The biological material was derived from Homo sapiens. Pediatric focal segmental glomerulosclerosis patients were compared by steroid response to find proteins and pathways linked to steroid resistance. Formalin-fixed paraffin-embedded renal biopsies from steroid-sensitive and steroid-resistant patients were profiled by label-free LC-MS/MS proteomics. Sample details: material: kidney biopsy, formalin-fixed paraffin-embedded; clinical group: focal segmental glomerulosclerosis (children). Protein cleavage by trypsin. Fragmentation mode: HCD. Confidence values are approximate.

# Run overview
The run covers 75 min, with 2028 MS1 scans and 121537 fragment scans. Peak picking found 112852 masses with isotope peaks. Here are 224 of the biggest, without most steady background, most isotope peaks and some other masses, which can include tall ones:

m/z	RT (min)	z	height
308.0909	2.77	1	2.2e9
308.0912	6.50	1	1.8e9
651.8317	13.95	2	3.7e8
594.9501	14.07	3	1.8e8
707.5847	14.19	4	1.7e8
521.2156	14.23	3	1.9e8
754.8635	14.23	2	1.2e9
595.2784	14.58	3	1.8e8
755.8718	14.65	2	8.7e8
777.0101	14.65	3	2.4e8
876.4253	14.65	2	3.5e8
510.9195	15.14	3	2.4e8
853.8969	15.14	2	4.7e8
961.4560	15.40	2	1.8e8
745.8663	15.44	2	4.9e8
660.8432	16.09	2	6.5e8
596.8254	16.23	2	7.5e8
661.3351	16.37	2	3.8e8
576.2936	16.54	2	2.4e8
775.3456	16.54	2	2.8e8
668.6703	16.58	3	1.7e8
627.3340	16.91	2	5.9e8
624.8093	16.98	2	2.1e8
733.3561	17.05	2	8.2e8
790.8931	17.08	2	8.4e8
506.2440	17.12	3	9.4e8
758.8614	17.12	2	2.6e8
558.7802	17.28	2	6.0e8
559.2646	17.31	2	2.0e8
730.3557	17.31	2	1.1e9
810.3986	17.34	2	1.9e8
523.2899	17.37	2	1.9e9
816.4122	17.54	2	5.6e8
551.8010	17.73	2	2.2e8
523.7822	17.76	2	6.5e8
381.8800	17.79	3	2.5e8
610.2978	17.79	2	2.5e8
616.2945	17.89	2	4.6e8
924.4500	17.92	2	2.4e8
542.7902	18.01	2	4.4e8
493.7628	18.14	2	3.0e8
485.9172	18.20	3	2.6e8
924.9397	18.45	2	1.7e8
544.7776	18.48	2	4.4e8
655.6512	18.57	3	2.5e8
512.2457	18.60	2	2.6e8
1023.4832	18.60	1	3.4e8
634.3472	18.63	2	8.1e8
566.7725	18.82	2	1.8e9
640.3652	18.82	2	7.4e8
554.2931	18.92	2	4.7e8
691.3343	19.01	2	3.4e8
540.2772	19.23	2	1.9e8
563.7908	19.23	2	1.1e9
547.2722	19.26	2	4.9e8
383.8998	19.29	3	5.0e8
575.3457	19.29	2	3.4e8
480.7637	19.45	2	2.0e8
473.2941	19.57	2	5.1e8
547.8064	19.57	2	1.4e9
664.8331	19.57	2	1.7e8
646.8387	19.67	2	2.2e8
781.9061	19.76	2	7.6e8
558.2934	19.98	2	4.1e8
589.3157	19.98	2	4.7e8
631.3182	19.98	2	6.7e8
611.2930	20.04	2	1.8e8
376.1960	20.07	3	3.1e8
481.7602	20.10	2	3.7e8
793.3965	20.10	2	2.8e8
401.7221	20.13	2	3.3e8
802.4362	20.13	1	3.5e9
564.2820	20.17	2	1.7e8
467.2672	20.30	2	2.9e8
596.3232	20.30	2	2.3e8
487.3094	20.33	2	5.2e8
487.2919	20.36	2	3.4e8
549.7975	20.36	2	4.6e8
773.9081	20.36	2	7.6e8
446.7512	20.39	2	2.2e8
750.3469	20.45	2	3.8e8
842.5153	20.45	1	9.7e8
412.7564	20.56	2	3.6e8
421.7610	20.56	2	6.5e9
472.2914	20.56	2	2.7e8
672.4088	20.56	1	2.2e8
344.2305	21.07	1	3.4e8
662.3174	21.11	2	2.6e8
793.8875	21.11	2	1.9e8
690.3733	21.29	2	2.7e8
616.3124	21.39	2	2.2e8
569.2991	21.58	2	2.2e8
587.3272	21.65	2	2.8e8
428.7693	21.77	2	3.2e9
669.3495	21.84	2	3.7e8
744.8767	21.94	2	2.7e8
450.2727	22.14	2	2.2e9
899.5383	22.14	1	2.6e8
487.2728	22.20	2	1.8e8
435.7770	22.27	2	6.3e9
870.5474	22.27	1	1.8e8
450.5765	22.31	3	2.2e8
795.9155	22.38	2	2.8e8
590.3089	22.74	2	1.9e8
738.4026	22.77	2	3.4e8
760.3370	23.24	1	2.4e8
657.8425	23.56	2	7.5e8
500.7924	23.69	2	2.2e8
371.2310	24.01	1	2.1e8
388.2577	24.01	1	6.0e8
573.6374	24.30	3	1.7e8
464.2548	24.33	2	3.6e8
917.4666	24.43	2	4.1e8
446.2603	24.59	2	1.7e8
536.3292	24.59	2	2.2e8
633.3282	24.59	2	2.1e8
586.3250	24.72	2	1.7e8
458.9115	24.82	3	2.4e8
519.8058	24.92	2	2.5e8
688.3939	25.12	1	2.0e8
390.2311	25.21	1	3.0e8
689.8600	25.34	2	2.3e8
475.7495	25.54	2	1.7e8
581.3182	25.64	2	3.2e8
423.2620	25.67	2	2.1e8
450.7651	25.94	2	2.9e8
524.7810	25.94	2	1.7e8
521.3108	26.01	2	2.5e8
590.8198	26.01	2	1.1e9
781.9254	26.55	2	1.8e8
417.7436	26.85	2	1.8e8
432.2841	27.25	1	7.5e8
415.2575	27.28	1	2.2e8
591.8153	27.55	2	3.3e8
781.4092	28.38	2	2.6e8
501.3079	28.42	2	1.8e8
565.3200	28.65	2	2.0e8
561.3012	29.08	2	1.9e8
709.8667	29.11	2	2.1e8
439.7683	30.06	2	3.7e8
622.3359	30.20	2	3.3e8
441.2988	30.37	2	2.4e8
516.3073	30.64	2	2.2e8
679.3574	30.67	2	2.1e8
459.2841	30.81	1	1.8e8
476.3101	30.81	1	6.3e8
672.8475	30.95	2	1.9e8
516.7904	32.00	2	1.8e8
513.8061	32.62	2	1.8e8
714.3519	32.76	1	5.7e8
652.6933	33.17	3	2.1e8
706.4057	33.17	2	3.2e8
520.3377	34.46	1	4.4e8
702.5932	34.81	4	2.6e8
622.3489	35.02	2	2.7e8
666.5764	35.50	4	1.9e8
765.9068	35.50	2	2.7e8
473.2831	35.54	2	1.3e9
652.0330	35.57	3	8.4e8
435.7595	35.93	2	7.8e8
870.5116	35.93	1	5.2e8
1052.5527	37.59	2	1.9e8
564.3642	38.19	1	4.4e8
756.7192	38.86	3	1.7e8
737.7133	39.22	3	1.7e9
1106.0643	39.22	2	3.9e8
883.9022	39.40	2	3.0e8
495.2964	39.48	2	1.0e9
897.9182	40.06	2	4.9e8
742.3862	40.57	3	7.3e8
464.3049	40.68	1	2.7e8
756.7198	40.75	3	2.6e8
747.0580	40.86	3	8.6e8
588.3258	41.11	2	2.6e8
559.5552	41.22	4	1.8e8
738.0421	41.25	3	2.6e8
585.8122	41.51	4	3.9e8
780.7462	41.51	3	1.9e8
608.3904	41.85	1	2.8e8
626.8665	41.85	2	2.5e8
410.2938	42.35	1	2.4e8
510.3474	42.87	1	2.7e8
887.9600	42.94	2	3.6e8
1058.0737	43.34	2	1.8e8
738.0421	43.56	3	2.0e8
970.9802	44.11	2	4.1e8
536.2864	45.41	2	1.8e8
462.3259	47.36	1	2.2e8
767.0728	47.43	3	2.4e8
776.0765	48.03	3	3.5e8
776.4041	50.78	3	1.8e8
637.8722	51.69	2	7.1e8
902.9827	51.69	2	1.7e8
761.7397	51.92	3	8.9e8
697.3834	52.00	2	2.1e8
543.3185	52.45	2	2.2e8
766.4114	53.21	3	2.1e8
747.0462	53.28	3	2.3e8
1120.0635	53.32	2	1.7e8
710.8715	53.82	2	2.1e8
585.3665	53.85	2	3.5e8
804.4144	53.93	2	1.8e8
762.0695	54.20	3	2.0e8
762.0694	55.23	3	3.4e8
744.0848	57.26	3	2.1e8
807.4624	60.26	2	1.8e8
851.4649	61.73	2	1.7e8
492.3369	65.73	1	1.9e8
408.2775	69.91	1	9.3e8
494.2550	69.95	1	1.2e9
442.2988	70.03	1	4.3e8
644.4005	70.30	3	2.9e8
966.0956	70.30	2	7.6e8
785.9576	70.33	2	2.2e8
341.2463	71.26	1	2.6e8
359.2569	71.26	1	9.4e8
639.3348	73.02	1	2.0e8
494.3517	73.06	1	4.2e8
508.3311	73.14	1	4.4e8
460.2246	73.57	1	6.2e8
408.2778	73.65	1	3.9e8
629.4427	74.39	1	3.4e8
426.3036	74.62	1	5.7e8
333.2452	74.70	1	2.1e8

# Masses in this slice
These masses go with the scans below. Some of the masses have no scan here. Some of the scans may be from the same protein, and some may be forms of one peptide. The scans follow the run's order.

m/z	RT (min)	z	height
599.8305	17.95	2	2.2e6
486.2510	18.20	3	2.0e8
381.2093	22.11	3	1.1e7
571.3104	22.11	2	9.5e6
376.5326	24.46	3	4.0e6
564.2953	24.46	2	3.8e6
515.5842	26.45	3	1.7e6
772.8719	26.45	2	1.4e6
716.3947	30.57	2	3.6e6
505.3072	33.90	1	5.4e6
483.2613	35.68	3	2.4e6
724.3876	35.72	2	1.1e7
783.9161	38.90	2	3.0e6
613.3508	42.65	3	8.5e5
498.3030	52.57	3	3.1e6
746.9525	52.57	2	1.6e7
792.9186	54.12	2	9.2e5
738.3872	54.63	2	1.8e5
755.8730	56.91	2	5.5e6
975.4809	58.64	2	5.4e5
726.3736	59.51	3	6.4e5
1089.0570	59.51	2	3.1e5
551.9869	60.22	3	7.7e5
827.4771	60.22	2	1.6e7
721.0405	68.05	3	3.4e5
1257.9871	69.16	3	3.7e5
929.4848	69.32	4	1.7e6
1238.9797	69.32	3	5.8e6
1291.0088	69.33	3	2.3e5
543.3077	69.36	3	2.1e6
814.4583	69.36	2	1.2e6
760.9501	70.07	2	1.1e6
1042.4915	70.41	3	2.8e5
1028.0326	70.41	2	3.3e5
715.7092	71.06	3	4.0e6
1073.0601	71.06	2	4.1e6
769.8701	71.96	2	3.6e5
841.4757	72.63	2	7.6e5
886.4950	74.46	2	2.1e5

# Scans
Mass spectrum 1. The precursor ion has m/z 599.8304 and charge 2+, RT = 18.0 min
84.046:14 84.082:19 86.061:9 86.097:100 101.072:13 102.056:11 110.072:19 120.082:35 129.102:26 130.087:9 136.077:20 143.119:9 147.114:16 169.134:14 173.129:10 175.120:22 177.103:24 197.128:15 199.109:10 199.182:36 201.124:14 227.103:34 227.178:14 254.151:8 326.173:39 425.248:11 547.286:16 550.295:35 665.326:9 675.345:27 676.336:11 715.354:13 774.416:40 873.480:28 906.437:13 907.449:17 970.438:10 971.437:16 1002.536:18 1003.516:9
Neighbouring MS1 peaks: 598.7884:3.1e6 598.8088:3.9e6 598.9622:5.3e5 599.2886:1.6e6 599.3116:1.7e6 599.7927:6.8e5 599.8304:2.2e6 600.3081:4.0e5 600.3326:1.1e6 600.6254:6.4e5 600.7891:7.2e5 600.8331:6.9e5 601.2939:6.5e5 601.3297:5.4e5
What each peak is: 175.120 [y1], 547.286 [y5], 675.345 [y6], 774.416 [y7], 873.480 [y8], 1002.536 [y9], 550.295 [y10^2+], 197.128 [b2], 326.173 [b3], 169.134 [a2], 84.046 [immonium E-H2O], 101.072 [immonium Q], 102.056 [immonium E]
Best match: VPEVVQTSSPR
Probability: 99%
From: Paralemmin-3 (PALM3, A6NDB9)

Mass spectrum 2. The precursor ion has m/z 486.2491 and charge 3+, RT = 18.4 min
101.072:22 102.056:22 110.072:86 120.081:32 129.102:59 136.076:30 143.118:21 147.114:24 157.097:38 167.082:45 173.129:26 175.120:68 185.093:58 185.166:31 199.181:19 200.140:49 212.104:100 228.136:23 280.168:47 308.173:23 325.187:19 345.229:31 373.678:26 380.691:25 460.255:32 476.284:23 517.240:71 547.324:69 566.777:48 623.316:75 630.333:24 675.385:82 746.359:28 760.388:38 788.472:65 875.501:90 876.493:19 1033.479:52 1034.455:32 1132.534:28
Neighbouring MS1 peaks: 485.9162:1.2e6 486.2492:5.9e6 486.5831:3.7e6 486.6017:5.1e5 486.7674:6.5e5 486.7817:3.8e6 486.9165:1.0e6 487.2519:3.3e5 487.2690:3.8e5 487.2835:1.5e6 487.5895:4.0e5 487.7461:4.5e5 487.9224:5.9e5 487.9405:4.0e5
What each peak is: 175.120 [y1], 345.229 [y3], 460.255 [y4], 623.316 [y5], 760.388 [y6], 380.691 [y6^2+], 1033.479 [y9], 517.240 [y9^2+], 1132.534 [y10], 566.777 [y10^2+], 212.104 [b2], 325.187 [b3], 129.102 [int. VG-CO], 157.097 [int. VG], 200.140 [int. NI-CO], 228.136 [int. NI], 102.056 [immonium E], 110.072 [immonium H], 136.076 [immonium Y]
Best match: PNIVGSEHYDVAR
Probability: 99%
From: ATP synthase F(1) complex subunit beta, mitochondrial (ATP5F1B, P06576)

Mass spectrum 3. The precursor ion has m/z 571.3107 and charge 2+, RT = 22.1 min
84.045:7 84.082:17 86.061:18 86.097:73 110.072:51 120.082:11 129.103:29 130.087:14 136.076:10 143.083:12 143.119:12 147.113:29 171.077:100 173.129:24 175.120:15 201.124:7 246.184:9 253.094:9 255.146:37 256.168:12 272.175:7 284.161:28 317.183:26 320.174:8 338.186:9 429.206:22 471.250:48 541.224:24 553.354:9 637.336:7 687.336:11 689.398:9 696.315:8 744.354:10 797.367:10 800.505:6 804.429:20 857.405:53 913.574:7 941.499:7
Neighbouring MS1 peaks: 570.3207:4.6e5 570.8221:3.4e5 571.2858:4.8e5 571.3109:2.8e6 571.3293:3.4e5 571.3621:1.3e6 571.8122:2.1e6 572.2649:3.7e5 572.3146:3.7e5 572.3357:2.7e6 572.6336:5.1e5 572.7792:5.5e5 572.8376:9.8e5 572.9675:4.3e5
What each peak is: 147.113 [y1], 246.184 [y2], 689.398 [y6], 804.429 [y7], 941.499 [y8], 471.250 [y8^2+], 201.124 [b2], 338.186 [b3], 637.336 [b6], 797.367 [b7], 129.103 [y1-H2O], 130.087 [y1-NH3], 320.174 [b3-H2O], 173.129 [a2], 84.082 [immonium K-NH3], 86.097 [immonium L/I], 110.072 [immonium H]
Best match: SLHDALC[Carbamidomethyl]VVK
Probability: 99%
From: T-complex protein 1 subunit alpha (TCP1, P17987)

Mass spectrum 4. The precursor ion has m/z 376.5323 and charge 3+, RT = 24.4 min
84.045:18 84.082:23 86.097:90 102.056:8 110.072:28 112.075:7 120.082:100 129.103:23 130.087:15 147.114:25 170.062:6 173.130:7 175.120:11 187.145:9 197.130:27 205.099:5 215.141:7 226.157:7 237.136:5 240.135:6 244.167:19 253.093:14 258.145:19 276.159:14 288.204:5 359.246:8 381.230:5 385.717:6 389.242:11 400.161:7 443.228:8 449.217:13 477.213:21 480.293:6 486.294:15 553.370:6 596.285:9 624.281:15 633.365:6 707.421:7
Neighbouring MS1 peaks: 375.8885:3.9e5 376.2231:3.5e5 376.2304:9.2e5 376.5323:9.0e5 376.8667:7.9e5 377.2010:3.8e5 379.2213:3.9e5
What each peak is: 147.114 [y1], 276.159 [y2], 389.242 [y3], 486.294 [y4], 633.365 [y5], 385.717 [y6^2+], 443.228 [y7^2+], 129.103 [y1-H2O], 130.087 [y1-NH3], 258.145 [y2-H2O], 477.213 [b4-H2O], 624.281 [b5-H2O], 102.056 [a1], 215.141 [a2], 253.093 [int. DH], 400.161 [int. DHF], 84.045 [immonium E-H2O], 84.082 [immonium K-NH3], 86.097 [immonium L/I], 110.072 [immonium H], 120.082 [immonium F]
Best match: ELDHFPLEK
Probability: 99%
From: Ferrochelatase, mitochondrial (FECH, P22830)

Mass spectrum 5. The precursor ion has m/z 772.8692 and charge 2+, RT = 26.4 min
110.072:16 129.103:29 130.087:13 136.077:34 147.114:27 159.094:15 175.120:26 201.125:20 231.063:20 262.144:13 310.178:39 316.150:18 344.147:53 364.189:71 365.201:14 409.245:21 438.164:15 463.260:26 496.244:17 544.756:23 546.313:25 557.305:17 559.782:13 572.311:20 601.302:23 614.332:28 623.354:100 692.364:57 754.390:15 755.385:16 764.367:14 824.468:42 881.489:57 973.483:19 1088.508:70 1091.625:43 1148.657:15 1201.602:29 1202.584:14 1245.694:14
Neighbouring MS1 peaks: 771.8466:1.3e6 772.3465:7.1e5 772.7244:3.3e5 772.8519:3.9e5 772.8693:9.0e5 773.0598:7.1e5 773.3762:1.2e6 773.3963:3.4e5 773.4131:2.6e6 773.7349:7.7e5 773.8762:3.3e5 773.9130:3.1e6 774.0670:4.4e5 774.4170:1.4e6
What each peak is: 147.114 [y1], 262.144 [y2], 496.244 [y4], 692.364 [y6], 973.483 [y9], 1088.508 [y10], 544.756 [y10^2+], 1201.602 [y11], 601.302 [y11^2+], 231.063 [b2], 344.147 [b3], 129.103 [y1-H2O], 130.087 [y1-NH3], 316.150 [a3], 764.367 [precursor-NH3^2+], 110.072 [immonium H]
Best match: DDILN[Deamidated]GSHPVSFDK
Probability: 99%
From: Talin-1 (TLN1, Q9Y490)

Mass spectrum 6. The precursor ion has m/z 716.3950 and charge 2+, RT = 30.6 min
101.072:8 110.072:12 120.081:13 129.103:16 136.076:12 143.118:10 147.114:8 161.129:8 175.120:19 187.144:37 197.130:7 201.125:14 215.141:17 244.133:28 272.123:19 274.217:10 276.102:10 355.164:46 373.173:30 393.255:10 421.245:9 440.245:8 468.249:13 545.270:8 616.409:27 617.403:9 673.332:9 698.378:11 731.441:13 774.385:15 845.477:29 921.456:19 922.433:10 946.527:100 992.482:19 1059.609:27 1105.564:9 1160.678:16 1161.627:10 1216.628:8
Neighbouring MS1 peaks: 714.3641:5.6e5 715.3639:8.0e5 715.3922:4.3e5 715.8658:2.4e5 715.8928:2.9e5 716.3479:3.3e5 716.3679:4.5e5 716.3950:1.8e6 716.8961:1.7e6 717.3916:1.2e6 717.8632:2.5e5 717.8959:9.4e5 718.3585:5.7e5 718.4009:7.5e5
What each peak is: none made
Best match: unassigned

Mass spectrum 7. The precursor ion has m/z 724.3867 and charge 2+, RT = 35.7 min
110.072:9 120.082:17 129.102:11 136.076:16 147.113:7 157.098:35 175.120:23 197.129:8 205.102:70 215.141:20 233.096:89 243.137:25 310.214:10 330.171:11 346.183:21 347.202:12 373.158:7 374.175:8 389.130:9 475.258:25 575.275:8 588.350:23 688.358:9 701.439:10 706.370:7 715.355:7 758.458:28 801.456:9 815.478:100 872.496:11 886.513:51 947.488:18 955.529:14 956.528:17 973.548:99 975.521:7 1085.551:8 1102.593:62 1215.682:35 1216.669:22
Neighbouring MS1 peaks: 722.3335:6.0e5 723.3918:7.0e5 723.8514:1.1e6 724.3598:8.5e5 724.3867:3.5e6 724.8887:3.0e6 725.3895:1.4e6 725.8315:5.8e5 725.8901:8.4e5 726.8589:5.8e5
What each peak is: 175.120 [y1], 347.202 [y3], 588.350 [y5], 701.439 [y6], 758.458 [y7], 815.478 [y8], 886.513 [y9], 973.548 [y10], 1102.593 [y11], 1215.682 [y12], 233.096 [b2], 346.183 [b3], 955.529 [y10-H2O], 956.528 [y10-NH3], 1085.551 [y11-NH3], 205.102 [a2], 215.141 [int. LE-CO], 243.137 [int. LE], 374.175 [int. MLE]
Best match: TMLESAGGLIQTAR
Probability: 99%
From: Talin-1 (TLN1, Q9Y490)

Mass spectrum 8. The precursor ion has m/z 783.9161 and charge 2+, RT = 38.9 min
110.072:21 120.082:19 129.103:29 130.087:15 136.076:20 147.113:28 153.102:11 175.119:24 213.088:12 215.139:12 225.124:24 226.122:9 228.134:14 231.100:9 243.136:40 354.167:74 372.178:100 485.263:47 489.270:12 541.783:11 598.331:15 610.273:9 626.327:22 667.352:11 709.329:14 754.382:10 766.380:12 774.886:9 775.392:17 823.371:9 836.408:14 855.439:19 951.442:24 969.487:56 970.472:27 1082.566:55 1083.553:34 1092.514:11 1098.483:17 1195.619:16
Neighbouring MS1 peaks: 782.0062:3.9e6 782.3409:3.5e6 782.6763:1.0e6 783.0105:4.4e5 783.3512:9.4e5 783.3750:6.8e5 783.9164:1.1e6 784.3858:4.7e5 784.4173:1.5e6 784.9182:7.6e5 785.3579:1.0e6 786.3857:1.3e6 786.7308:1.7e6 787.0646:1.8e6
What each peak is: 147.113 [y1], 489.270 [y4], 626.327 [y5], 754.382 [y6], 855.439 [y7], 969.487 [y8], 1082.566 [y9], 541.783 [y9^2+], 598.331 [y10^2+], 243.136 [b2], 372.178 [b3], 485.263 [b4], 129.103 [y1-H2O], 130.087 [y1-NH3], 225.124 [b2-H2O], 354.167 [b3-H2O], 215.139 [a2], 775.392 [precursor-NH3^2+], 213.088 [int. TE-H2O], 228.134 [int. IN], 231.100 [int. TE], 110.072 [immonium H]
Best match: [Formyl]-LTEIINTQHENVK
Probability: 85%
From: Glycerol-3-phosphate dehydrogenase [NAD(+)], cytoplasmic (GPD1, P21695)

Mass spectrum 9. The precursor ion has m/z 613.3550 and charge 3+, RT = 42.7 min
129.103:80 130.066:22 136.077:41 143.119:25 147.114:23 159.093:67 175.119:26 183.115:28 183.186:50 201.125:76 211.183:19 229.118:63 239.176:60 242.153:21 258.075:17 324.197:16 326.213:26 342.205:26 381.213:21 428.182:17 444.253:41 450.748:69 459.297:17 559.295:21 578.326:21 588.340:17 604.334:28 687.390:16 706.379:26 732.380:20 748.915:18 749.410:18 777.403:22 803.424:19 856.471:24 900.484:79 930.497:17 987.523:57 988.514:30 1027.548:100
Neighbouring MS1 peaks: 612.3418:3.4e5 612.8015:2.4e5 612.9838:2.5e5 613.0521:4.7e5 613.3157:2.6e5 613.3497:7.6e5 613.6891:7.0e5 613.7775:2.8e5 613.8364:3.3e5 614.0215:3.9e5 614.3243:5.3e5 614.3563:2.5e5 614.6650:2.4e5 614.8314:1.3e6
What each peak is: 147.114 [y1], 588.340 [y5], 930.497 [y8], 1027.548 [y9], 578.326 [y10^2+], 229.118 [b2], 342.205 [b3], 129.103 [y1-H2O], 324.197 [b3-H2O], 201.125 [a2]
Best match: EVIDLLKPDQVE[Methyl]GIQK
Probability: 30%
Other contenders: EVIDLLKPDQVEGIQK[Methyl] (confidence 5%)
The doubt is over which residue is modified.
From: Kinectin (KTN1, Q86UP2), if the peptide is right

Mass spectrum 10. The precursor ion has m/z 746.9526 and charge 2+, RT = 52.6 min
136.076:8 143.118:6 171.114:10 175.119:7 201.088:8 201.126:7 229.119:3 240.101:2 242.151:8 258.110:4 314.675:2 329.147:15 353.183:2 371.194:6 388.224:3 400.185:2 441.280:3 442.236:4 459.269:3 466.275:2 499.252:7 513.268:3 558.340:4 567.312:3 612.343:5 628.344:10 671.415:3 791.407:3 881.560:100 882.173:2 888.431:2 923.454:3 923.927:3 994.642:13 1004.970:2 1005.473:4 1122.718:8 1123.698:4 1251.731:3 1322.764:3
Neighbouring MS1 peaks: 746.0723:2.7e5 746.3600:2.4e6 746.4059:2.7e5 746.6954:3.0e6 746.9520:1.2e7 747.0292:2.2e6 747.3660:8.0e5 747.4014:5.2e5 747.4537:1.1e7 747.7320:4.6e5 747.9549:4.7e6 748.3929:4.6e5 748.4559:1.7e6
What each peak is: 175.119 [y1], 459.269 [y4], 558.340 [y5], 671.415 [y6], 881.560 [y8], 441.280 [y8^2+], 994.642 [y9], 171.114 [b2], 242.151 [b3], 371.194 [b4], 499.252 [b5], 612.343 [b6], 442.236 [y4-NH3], 353.183 [b4-H2O], 143.118 [a2], 201.088 [int. AE], 240.101 [int. EQ-H2O], 258.110 [int. EQ], 329.147 [int. AEQ]
Best match: AVAEQIPLLVQGVR
Probability: 99%
From: Talin-1 (TLN1, Q9Y490)

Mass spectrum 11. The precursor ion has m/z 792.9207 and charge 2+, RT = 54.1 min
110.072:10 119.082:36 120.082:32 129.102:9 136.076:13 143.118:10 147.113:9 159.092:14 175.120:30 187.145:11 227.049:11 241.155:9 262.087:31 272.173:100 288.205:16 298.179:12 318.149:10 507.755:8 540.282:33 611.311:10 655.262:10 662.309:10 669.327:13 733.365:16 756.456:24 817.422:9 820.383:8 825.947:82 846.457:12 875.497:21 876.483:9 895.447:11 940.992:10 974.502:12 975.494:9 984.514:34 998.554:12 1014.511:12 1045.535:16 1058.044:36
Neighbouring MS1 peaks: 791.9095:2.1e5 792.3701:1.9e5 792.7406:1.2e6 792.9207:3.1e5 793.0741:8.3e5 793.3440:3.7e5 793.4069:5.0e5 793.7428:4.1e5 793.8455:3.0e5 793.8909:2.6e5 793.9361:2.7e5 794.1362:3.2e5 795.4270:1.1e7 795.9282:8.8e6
What each peak is: 175.120 [y1], 272.173 [y2], 733.365 [y6], 846.457 [y7], 974.502 [y8], 1045.535 [y9], 241.155 [b2], 298.179 [b3], 540.282 [b6], 611.311 [b7], 120.082 [immonium F]
Best match: [Formyl]-IVGGNAAQLAQFDPR
Probability: 90%
From: Glycerol-3-phosphate dehydrogenase [NAD(+)], cytoplasmic (GPD1, P21695)

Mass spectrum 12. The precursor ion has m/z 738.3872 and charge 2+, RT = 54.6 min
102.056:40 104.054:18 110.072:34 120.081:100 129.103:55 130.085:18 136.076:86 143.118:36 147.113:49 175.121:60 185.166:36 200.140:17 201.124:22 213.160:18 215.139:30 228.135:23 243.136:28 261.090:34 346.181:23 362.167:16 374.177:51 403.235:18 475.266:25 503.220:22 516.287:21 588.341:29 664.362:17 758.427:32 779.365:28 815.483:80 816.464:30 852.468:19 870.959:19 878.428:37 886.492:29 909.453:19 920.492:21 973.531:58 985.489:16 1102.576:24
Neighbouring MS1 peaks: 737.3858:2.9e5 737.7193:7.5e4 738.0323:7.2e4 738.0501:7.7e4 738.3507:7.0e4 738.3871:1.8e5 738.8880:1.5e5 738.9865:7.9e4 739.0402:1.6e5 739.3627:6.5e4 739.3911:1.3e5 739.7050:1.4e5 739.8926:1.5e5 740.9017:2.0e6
Against scan 7, the neutral mass is about 28.00 Da heavier. The peaks in common include that scan's y1, y5, y8, y10 and y11. Shifted by that mass: scan 7's b2 to 261.090, b3 to 374.177.
What each peak is: 175.121 [y1], 475.266 [y4], 588.341 [y5], 815.483 [y8], 973.531 [y10], 1102.576 [y11], 261.090 [b2], 374.177 [b3], 503.220 [b4], 102.056 [a1], 346.181 [a3], 228.135 [int. GGL], 104.054 [immonium M]
Best match: [Formyl]-TMLESAGGLIQTAR
Probability: 90%
From: Talin-1 (TLN1, Q9Y490)

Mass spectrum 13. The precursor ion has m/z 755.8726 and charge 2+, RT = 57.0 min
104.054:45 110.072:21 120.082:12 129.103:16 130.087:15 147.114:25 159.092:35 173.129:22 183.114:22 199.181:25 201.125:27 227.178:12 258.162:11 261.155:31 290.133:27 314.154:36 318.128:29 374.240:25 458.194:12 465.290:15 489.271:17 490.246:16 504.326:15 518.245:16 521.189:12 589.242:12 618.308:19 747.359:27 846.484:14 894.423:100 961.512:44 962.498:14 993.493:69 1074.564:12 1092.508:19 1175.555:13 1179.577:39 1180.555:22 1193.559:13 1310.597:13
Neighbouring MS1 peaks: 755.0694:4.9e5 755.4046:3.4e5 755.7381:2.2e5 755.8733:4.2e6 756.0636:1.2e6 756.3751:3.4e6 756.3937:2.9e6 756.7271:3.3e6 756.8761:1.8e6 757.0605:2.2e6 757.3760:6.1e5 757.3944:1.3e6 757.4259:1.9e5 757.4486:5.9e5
What each peak is: 147.114 [y1], 261.155 [y3], 374.240 [y4], 489.271 [y5], 618.308 [y6], 747.359 [y7], 894.423 [y8], 993.493 [y9], 1179.577 [y10], 1310.597 [y11], 201.125 [b2], 518.245 [b4], 129.103 [y1-H2O], 130.087 [y1-NH3], 183.114 [b2-H2O], 314.154 [b3-H2O], 173.129 [a2], 290.133 [int. MW-CO], 318.128 [int. MW], 521.189 [int. FEED], 104.054 [immonium M], 120.082 [immonium F], 159.092 [immonium W]
Best match: VTMWVFEEDIGGK
Probability: 99%
From: Glycerol-3-phosphate dehydrogenase [NAD(+)], cytoplasmic (GPD1, P21695)

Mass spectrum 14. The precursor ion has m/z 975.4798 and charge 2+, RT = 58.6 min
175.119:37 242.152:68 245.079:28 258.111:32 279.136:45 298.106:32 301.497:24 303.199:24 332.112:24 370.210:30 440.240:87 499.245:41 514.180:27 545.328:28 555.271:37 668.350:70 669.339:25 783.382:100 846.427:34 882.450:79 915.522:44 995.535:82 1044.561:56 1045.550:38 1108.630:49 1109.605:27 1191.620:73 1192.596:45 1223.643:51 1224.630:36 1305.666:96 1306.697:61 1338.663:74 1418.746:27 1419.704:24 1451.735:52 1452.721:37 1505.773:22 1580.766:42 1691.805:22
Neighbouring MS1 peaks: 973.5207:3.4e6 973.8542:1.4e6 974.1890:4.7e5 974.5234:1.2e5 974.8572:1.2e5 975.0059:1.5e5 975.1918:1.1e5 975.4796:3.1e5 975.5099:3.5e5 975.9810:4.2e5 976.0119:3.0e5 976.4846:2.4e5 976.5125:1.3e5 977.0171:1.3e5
What each peak is: 303.199 [y3], 545.328 [y5], 915.522 [y8], 1044.561 [y9], 1191.620 [y10], 1305.666 [y11], 1418.746 [y12], 1505.773 [y13], 298.106 [b3-H2O], 514.180 [b5-H2O]
Best match: EADESLNFEEQILEAAK[Methyl]
Probability: 30%
From: Talin-1 (TLN1, Q9Y490), if the peptide is right

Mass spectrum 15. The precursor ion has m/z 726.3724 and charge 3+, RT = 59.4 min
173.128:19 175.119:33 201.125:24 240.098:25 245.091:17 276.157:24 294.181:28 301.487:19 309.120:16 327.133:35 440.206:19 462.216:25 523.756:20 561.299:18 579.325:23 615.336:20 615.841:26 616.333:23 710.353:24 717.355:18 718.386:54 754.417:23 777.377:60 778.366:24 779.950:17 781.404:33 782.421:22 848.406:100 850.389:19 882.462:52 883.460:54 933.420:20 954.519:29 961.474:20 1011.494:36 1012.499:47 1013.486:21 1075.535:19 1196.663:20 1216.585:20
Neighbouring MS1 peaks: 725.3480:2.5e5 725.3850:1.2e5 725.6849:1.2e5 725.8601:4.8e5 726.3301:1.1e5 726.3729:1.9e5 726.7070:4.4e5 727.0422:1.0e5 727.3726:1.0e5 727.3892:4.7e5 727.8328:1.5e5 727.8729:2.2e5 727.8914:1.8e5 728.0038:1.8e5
What each peak is: 276.157 [y2], 462.216 [y4], 561.299 [y5], 777.377 [y7], 848.406 [y8], 961.474 [y9], 1075.535 [y10], 1216.585 [b12]
Best match: LGIPM[Oxidation]SVLM[Oxidation]GANIASEVADEK
Probability: 90%
From: Glycerol-3-phosphate dehydrogenase [NAD(+)], cytoplasmic (GPD1, P21695)

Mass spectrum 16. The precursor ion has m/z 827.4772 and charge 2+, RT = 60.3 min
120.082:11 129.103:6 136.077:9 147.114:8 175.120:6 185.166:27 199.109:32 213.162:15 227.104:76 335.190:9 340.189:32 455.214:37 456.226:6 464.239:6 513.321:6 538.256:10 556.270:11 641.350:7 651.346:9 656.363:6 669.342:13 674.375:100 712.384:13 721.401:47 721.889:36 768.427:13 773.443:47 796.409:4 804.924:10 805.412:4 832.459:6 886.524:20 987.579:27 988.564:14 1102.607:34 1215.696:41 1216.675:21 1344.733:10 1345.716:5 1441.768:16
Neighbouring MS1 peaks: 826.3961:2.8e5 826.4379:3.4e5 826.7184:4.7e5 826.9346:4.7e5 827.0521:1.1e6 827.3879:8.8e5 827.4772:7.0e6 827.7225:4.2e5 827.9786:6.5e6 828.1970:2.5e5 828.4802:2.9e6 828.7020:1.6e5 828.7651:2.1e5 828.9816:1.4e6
What each peak is: 147.114 [y1], 335.190 [y3], 464.239 [y4], 674.375 [y6], 773.443 [y7], 886.524 [y8], 987.579 [y9], 1102.607 [y10], 1215.696 [y11], 1344.733 [y12], 1441.768 [y13], 721.401 [y13^2+], 213.162 [b2], 768.427 [b7], 129.103 [y1-H2O], 656.363 [y6-H2O], 712.384 [y13-H2O^2+], 185.166 [a2], 199.109 [int. PE-CO], 227.104 [int. PE], 340.189 [int. PEL], 455.214 [int. PELD]
Best match: LVPELDTIVPLESTK
Probability: 99%
From: Propionyl-CoA carboxylase beta chain, mitochondrial (PCCB, P05166)

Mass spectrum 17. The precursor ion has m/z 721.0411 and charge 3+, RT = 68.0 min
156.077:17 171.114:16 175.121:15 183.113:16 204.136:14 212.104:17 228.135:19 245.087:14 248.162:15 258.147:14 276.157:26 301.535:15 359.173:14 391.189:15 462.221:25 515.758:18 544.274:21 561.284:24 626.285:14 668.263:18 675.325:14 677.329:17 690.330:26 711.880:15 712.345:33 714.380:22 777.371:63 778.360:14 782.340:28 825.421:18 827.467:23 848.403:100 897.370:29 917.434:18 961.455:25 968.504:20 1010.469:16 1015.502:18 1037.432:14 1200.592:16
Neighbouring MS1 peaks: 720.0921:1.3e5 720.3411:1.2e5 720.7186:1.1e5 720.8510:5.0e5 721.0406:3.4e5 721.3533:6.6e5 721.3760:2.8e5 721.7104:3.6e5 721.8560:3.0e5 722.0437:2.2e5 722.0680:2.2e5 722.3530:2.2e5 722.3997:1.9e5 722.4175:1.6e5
Relative to scan 15, the neutral mass is about 15.99 Da lighter. The peaks in common include scan 15's y2, y4, y7 and y8. Moved by the same mass: that scan's b12 to 1200.592.
What each peak is: 276.157 [y2], 391.189 [y3], 462.221 [y4], 561.284 [y5], 690.330 [y6], 777.371 [y7], 848.403 [y8], 171.114 [b2], 714.380 [b7], 827.467 [b8], 1200.592 [b12], 258.147 [y2-H2O], 1015.502 [y20-H2O^2+], 228.135 [int. NI], 675.325 [int. PM[Oxidation]SVLM]
Best match: LGIPM[Oxidation]SVLMGANIASEVADEK
Probability: 90%
Other contenders: LGIPMSVLM[Oxidation]GANIASEVADEK (confidence 5%)
The doubt is over which residue is modified.
From: Glycerol-3-phosphate dehydrogenase [NAD(+)], cytoplasmic (GPD1, P21695)

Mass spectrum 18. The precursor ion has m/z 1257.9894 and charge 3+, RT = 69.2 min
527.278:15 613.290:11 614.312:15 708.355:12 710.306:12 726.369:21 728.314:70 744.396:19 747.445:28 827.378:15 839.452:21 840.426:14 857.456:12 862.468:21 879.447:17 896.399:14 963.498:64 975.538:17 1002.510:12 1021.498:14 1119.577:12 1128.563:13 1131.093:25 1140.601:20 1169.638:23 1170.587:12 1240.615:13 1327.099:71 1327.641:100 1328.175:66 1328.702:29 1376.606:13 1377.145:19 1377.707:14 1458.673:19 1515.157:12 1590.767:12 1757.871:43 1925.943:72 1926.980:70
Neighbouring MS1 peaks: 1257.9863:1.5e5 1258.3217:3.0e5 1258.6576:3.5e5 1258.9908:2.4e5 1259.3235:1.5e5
What each peak is: 747.445 [y7], 862.468 [y8], 975.538 [y9], 1169.638 [y10], 879.447 [y16^2+], 963.498 [y18^2+], 1757.871 [y33^2+], 744.396 [b8], 857.456 [b9], 1119.577 [y21-NH3^2+], 527.278 [b6-H2O], 726.369 [b8-H2O], 839.452 [b9-H2O], 840.426 [b9-NH3], 1002.510 [b10-H2O], 1925.943 [b19-H2O], 1590.767 [b31-NH3^2+]
Best match: GSITSVQAIYVPADDLTDPAPATTFAH[Carbamidomethyl]LDATTVLSR
Probability: 35%
From: ATP synthase F(1) complex subunit beta, mitochondrial (ATP5F1B, P06576), if the peptide is right

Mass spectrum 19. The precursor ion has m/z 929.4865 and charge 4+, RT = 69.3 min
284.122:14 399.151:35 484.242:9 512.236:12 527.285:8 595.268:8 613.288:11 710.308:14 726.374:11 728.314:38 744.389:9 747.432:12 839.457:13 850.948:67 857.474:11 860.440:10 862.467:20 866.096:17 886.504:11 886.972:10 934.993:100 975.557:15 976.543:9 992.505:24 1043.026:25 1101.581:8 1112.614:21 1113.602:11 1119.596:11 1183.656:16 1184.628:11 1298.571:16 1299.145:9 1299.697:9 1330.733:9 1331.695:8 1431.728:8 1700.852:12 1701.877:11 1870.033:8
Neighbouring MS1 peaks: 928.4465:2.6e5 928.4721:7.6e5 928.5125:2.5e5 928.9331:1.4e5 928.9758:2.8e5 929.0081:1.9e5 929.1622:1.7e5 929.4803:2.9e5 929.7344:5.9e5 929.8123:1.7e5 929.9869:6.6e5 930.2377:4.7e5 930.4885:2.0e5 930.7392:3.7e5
What each peak is: 747.432 [y7], 862.467 [y8], 975.557 [y9], 1112.614 [y10], 1183.656 [y11], 1330.733 [y12], 850.948 [y16^2+], 934.993 [y18^2+], 992.505 [y19^2+], 1043.026 [y20^2+], 866.096 [y25^3+], 744.389 [b8], 857.474 [b9], 1119.596 [b11], 527.285 [b6-H2O], 726.374 [b8-H2O], 839.457 [b9-H2O], 1101.581 [b11-H2O], 284.122 [int. PAD], 399.151 [int. PADD], 512.236 [int. PADDL]
Best match: GSITSVQAIYVPADDLTDPAPATTFAHLDATTVLSR
Probability: 90%
From: ATP synthase F(1) complex subunit beta, mitochondrial (ATP5F1B, P06576)

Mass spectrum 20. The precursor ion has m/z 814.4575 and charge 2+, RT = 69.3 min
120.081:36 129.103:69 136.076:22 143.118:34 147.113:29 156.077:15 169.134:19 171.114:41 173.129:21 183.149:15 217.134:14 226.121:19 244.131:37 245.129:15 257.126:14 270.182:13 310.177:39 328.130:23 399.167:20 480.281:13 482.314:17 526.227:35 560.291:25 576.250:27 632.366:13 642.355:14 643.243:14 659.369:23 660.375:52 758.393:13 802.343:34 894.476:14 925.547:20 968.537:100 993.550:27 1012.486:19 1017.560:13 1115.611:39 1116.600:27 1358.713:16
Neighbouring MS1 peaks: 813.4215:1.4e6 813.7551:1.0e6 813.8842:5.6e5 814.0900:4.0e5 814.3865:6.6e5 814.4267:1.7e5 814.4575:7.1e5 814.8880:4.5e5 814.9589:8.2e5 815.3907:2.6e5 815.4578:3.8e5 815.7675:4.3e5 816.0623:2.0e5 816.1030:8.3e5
What each peak is: 147.113 [y1], 310.177 [y2], 480.281 [y4], 758.393 [y6], 968.537 [y8], 1115.611 [y9], 1358.713 [y11], 171.114 [b2], 270.182 [b3], 660.375 [b6], 1017.560 [b9], 129.103 [y1-H2O], 642.355 [b6-H2O], 143.118 [a2], 217.134 [int. FP-CO], 244.131 [int. DK], 245.129 [int. FP], 560.291 [int. PLFMA], 120.081 [immonium F], 136.076 [immonium Y]
Best match: GLVDKFPLFMAVYK
Probability: 99%
From: Glycerol-3-phosphate dehydrogenase [NAD(+)], cytoplasmic (GPD1, P21695)

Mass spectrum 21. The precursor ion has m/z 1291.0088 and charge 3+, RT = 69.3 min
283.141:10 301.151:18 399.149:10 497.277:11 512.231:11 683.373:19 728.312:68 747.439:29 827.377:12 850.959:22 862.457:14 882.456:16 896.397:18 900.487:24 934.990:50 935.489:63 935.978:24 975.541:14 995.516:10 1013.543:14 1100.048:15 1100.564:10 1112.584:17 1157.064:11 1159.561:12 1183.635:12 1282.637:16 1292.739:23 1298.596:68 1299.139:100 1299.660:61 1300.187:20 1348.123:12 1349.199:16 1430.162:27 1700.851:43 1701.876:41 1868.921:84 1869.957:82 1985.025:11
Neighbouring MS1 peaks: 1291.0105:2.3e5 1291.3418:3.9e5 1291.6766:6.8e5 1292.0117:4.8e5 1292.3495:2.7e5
What each peak is: 747.439 [y7], 862.457 [y8], 975.541 [y9], 1112.584 [y10], 1183.635 [y11], 850.959 [y16^2+], 934.990 [y18^2+], 1157.064 [y22^2+], 301.151 [b3], 900.487 [b9], 1013.543 [b10], 283.141 [b3-H2O], 497.277 [b5-H2O], 683.373 [b7-H2O], 882.456 [b9-H2O], 1869.957 [b18-H2O], 935.489 [b18-H2O^2+], 935.978 [b18-NH3^2+], 1985.025 [b19-H2O], 399.149 [int. PADD], 512.231 [int. PADDL]
Best match: K[Formyl]GSITSVQAIYVPADDLTDPAPATTFAHLDATTVLSR
Probability: 35%
From: ATP synthase F(1) complex subunit beta, mitochondrial (ATP5F1B, P06576), if the peptide is right

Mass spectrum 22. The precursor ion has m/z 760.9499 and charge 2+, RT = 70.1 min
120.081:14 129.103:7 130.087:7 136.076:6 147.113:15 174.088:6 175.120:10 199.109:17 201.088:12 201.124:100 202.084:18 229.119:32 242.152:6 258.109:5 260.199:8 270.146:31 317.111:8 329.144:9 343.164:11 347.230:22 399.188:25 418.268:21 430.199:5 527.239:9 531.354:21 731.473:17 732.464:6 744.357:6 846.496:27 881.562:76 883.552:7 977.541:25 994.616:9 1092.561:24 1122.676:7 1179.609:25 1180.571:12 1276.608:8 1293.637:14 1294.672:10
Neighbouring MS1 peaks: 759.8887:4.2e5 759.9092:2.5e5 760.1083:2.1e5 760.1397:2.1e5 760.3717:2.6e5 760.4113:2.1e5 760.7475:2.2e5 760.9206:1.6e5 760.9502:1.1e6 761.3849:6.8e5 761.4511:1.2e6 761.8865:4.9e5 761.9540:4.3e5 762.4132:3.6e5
What each peak is: 175.120 [y1], 881.562 [y8], 199.109 [b2], 270.146 [b3], 399.188 [b4], 242.152 [a3], 329.144 [int. AEQ]
Best match: [Formyl]-AVAEQIPLLVQGVR
Probability: 40%
From: Talin-1 (TLN1, Q9Y490), if the peptide is right

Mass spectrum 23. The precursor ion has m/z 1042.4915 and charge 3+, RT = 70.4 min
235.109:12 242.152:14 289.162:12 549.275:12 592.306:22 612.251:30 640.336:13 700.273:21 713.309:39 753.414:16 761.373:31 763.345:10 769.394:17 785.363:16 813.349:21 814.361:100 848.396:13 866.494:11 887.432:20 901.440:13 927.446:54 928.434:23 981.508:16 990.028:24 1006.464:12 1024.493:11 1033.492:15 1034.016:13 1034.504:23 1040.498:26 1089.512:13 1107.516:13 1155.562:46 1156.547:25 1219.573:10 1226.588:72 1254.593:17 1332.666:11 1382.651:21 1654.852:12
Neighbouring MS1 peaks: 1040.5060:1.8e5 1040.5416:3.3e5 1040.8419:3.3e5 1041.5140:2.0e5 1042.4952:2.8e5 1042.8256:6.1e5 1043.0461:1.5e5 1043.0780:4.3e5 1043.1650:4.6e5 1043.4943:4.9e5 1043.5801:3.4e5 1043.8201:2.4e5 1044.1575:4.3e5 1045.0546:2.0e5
What each peak is: 289.162 [y3], 612.251 [y5], 713.309 [y6], 814.361 [y7], 927.446 [y8], 1155.562 [y10], 1226.588 [y11], 1382.651 [y13], 761.373 [b7], 848.396 [b8], 1006.464 [b10], 1107.516 [b11], 1254.593 [b12], 763.345 [y14-NH3^2+], 1089.512 [b11-H2O]
Best match: LFC[Carbamidomethyl]SGPVSSATFLESC[Carbamidomethyl]GVADLITTC[Carbamidomethyl]YGGR
Probability: 90%
From: Glycerol-3-phosphate dehydrogenase [NAD(+)], cytoplasmic (GPD1, P21695)

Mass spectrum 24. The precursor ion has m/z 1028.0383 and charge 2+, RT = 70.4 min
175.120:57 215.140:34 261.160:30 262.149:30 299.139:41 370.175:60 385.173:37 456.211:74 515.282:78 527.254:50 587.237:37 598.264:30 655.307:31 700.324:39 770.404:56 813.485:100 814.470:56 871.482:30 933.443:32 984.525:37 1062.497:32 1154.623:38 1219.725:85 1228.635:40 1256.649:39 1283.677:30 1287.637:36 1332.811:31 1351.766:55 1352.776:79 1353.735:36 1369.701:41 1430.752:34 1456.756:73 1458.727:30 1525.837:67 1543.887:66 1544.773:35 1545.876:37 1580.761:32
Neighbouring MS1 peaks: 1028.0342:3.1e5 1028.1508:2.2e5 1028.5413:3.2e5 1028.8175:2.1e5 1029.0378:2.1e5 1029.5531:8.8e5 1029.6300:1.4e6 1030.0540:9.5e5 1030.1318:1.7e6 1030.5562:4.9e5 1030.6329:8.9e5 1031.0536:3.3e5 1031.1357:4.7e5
What each peak is: 175.120 [y1], 262.149 [y2], 385.173 [b3], 456.211 [b4], 527.254 [b5], 655.307 [b7]
Best match: [Formyl]-LNEAAAGLNQAATELVQASR
Probability: 40%
From: Talin-1 (TLN1, Q9Y490), if the peptide is right

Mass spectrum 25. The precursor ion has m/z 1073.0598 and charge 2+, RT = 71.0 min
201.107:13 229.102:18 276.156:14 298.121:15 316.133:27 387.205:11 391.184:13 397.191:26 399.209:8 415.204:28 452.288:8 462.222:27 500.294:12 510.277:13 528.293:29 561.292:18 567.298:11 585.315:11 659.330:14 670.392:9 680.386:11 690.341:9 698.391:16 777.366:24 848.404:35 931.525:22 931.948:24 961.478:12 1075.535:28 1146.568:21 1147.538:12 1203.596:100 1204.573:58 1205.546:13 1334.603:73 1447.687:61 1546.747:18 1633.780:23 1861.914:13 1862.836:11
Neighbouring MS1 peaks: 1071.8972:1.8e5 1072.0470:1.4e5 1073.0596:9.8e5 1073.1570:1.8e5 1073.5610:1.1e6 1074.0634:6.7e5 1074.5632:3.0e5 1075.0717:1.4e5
Compared with scan 17, the neutral mass is about 16.00 Da lighter. Recurring here: that scan's y2, y3, y4, y5, y6, y7 and y8. Shifted by that mass: scan 17's b7 to 698.391.
What each peak is: 276.156 [y2], 391.184 [y3], 462.222 [y4], 561.292 [y5], 690.341 [y6], 777.366 [y7], 848.404 [y8], 961.478 [y9], 1075.535 [y10], 1146.568 [y11], 1203.596 [y12], 1861.914 [y18], 698.391 [b7], 680.386 [b7-H2O], 201.107 [int. PM-CO], 229.102 [int. PM], 298.121 [int. PMS-H2O], 316.133 [int. PMS], 399.209 [int. GIPM], 415.204 [int. PMSV], 659.330 [int. PMSVLM]
Best match: LGIPMSVLMGANIASEVADEK
Probability: 99%
From: Glycerol-3-phosphate dehydrogenase [NAD(+)], cytoplasmic (GPD1, P21695)

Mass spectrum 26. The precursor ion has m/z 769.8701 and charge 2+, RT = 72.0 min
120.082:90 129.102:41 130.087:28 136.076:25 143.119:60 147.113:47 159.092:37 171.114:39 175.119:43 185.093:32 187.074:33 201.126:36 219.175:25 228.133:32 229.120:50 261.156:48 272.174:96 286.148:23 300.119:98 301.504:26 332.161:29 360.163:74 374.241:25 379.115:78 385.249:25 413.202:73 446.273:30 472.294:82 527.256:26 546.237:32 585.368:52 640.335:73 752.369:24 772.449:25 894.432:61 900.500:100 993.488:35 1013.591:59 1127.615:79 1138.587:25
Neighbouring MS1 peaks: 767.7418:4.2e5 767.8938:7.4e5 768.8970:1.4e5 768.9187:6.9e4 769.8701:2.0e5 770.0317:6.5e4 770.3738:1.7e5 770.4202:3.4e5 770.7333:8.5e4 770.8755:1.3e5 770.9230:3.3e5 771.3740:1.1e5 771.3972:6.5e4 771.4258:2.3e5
Compared with scan 13, this peptide measures about 27.99 Da heavier. Shared peaks include that scan's y1, y3, y4, y8 and y9. Shifted by that mass: that scan's b2 to 229.120, b4 to 546.237.
What each peak is: 147.113 [y1], 261.156 [y3], 374.241 [y4], 894.432 [y8], 993.488 [y9], 229.120 [b2], 360.163 [b3], 546.237 [b4], 129.102 [y1-H2O], 130.087 [y1-NH3], 201.126 [a2], 332.161 [a3], 228.133 [int. IGG], 120.082 [immonium F], 159.092 [immonium W]
Best match: [Formyl]-VTMWVFEEDIGGK
Probability: 85%
From: Glycerol-3-phosphate dehydrogenase [NAD(+)], cytoplasmic (GPD1, P21695)

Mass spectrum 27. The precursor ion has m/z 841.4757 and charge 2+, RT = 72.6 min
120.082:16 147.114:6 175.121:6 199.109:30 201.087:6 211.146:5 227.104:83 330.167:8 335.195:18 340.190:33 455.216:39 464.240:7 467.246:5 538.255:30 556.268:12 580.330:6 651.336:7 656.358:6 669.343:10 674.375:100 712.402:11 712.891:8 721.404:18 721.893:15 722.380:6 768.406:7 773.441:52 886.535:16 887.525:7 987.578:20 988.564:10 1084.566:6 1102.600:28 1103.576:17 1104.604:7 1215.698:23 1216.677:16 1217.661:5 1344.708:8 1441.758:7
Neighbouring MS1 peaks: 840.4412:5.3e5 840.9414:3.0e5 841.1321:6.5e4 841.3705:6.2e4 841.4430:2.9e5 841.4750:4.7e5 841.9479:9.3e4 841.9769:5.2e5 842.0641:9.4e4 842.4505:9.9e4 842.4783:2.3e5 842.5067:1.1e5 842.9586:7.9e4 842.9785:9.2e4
Relative to scan 16, the neutral mass is about 28.00 Da heavier. Recurring here: scan 16's y7, y8, y9, y10, y11, y12, y13 and y13^2+.
What each peak is: 147.114 [y1], 335.195 [y3], 464.240 [y4], 674.375 [y6], 773.441 [y7], 886.535 [y8], 987.578 [y9], 1102.600 [y10], 1215.698 [y11], 1344.708 [y12], 1441.758 [y13], 721.404 [y13^2+], 467.246 [b4], 580.330 [b5], 656.358 [y6-H2O], 712.402 [y13-H2O^2+], 712.891 [y13-NH3^2+], 199.109 [int. PE-CO], 211.146 [int. PL], 227.104 [int. PE], 330.167 [int. LDT], 340.190 [int. PEL], 455.216 [int. PELD], 556.268 [int. PELDT]
Best match: [Formyl]-LVPELDTIVPLESTK
Probability: 85%
From: Propionyl-CoA carboxylase beta chain, mitochondrial (PCCB, P05166)

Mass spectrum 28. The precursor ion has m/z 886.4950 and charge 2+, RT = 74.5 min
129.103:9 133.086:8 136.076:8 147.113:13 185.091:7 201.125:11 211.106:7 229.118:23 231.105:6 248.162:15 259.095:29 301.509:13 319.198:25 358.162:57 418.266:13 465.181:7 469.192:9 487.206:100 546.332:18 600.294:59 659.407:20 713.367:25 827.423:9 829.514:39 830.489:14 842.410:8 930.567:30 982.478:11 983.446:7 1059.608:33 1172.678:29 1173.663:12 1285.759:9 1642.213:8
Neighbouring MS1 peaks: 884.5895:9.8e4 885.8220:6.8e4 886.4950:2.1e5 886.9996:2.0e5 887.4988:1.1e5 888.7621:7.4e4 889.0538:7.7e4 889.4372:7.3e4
What each peak is: 147.113 [y1], 248.162 [y2], 319.198 [y3], 418.266 [y4], 546.332 [y5], 659.407 [y6], 829.514 [y8], 930.567 [y9], 1059.608 [y10], 1172.678 [y11], 1285.759 [y12], 229.118 [b2], 358.162 [b3], 487.206 [b4], 600.294 [b5], 713.367 [b6], 842.410 [b7], 129.103 [y1-H2O], 211.106 [b2-H2O], 469.192 [b4-H2O], 982.478 [b9-H2O], 201.125 [a2], 259.095 [int. EE]
Best match: [Formyl]-TVEELLETGLIQVATK
Probability: 90%
From: Kinectin (KTN1, Q86UP2)

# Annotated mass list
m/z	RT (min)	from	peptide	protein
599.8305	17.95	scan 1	VPEVVQTSSPR	PALM3
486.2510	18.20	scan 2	PNIVGSEHYDVAR	ATP5F1B
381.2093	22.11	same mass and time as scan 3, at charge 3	SLHDALC[Carbamidomethyl]VVK	TCP1
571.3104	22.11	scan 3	SLHDALC[Carbamidomethyl]VVK	TCP1
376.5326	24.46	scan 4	ELDHFPLEK	FECH
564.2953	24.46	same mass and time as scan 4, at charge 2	ELDHFPLEK	FECH
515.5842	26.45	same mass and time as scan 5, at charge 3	DDILN[Deamidated]GSHPVSFDK	TLN1
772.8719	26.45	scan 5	DDILN[Deamidated]GSHPVSFDK	TLN1
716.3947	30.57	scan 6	unknown	-
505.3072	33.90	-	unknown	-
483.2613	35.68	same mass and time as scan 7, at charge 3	TMLESAGGLIQTAR	TLN1
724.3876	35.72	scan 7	TMLESAGGLIQTAR	TLN1
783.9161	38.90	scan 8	[Formyl]-LTEIINTQHENVK	GPD1
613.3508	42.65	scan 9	EVIDLLKPDQVE[Methyl]GIQK (only a guess)	KTN1, if the peptide is right
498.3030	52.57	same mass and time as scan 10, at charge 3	AVAEQIPLLVQGVR	TLN1
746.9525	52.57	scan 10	AVAEQIPLLVQGVR	TLN1
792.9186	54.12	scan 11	[Formyl]-IVGGNAAQLAQFDPR	GPD1
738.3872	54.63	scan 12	[Formyl]-TMLESAGGLIQTAR	TLN1
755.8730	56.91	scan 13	VTMWVFEEDIGGK	GPD1
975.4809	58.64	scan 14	EADESLNFEEQILEAAK[Methyl] (only a guess)	TLN1, if the peptide is right
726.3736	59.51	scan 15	LGIPM[Oxidation]SVLM[Oxidation]GANIASEVADEK	GPD1
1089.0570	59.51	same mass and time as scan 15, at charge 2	LGIPM[Oxidation]SVLM[Oxidation]GANIASEVADEK	GPD1
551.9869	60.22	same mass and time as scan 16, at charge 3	LVPELDTIVPLESTK	PCCB
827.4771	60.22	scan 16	LVPELDTIVPLESTK	PCCB
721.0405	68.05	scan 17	LGIPM[Oxidation]SVLMGANIASEVADEK (site uncertain)	GPD1
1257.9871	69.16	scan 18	GSITSVQAIYVPADDLTDPAPATTFAH[Carbamidomethyl]LDATTVLSR (only a guess)	ATP5F1B, if the peptide is right
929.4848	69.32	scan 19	GSITSVQAIYVPADDLTDPAPATTFAHLDATTVLSR	ATP5F1B
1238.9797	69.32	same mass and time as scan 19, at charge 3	GSITSVQAIYVPADDLTDPAPATTFAHLDATTVLSR	ATP5F1B
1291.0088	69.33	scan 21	K[Formyl]GSITSVQAIYVPADDLTDPAPATTFAHLDATTVLSR (only a guess)	ATP5F1B, if the peptide is right
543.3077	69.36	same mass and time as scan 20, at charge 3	GLVDKFPLFMAVYK	GPD1
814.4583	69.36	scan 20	GLVDKFPLFMAVYK	GPD1
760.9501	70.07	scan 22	[Formyl]-AVAEQIPLLVQGVR (only a guess)	TLN1, if the peptide is right
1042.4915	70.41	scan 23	LFC[Carbamidomethyl]SGPVSSATFLESC[Carbamidomethyl]GVADLITTC[Carbamidomethyl]YGGR	GPD1
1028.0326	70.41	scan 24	[Formyl]-LNEAAAGLNQAATELVQASR (only a guess)	TLN1, if the peptide is right
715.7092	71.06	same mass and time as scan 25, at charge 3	LGIPMSVLMGANIASEVADEK	GPD1
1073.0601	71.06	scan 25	LGIPMSVLMGANIASEVADEK	GPD1
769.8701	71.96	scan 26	[Formyl]-VTMWVFEEDIGGK	GPD1
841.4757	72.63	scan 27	[Formyl]-LVPELDTIVPLESTK	PCCB
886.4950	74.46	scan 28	[Formyl]-TVEELLETGLIQVATK	KTN1

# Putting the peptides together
- Scans 2 and 19: 2 peptides of ATP synthase F(1) complex subunit beta, mitochondrial (ATP5F1B, P06576). These scans cover residues 352-387 and 410-422 of its 529 residues. Scans 18 and 21 may belong here too.
- Scans 5, 7, 10 and 12: 3 peptides of Talin-1 (TLN1, Q9Y490). These scans cover residues 221-234, 958-971 and 1605-1618 of its 2541 residues. Scans 14, 22 and 24 may belong here too.
- Scans 8, 11, 13, 15, 17, 20, 23, 25 and 26: 6 peptides of Glycerol-3-phosphate dehydrogenase [NAD(+)], cytoplasmic (GPD1, P21695). These scans cover residues 21-48, 50-62, 140-160, 241-269 and 314-327 of its 349 residues.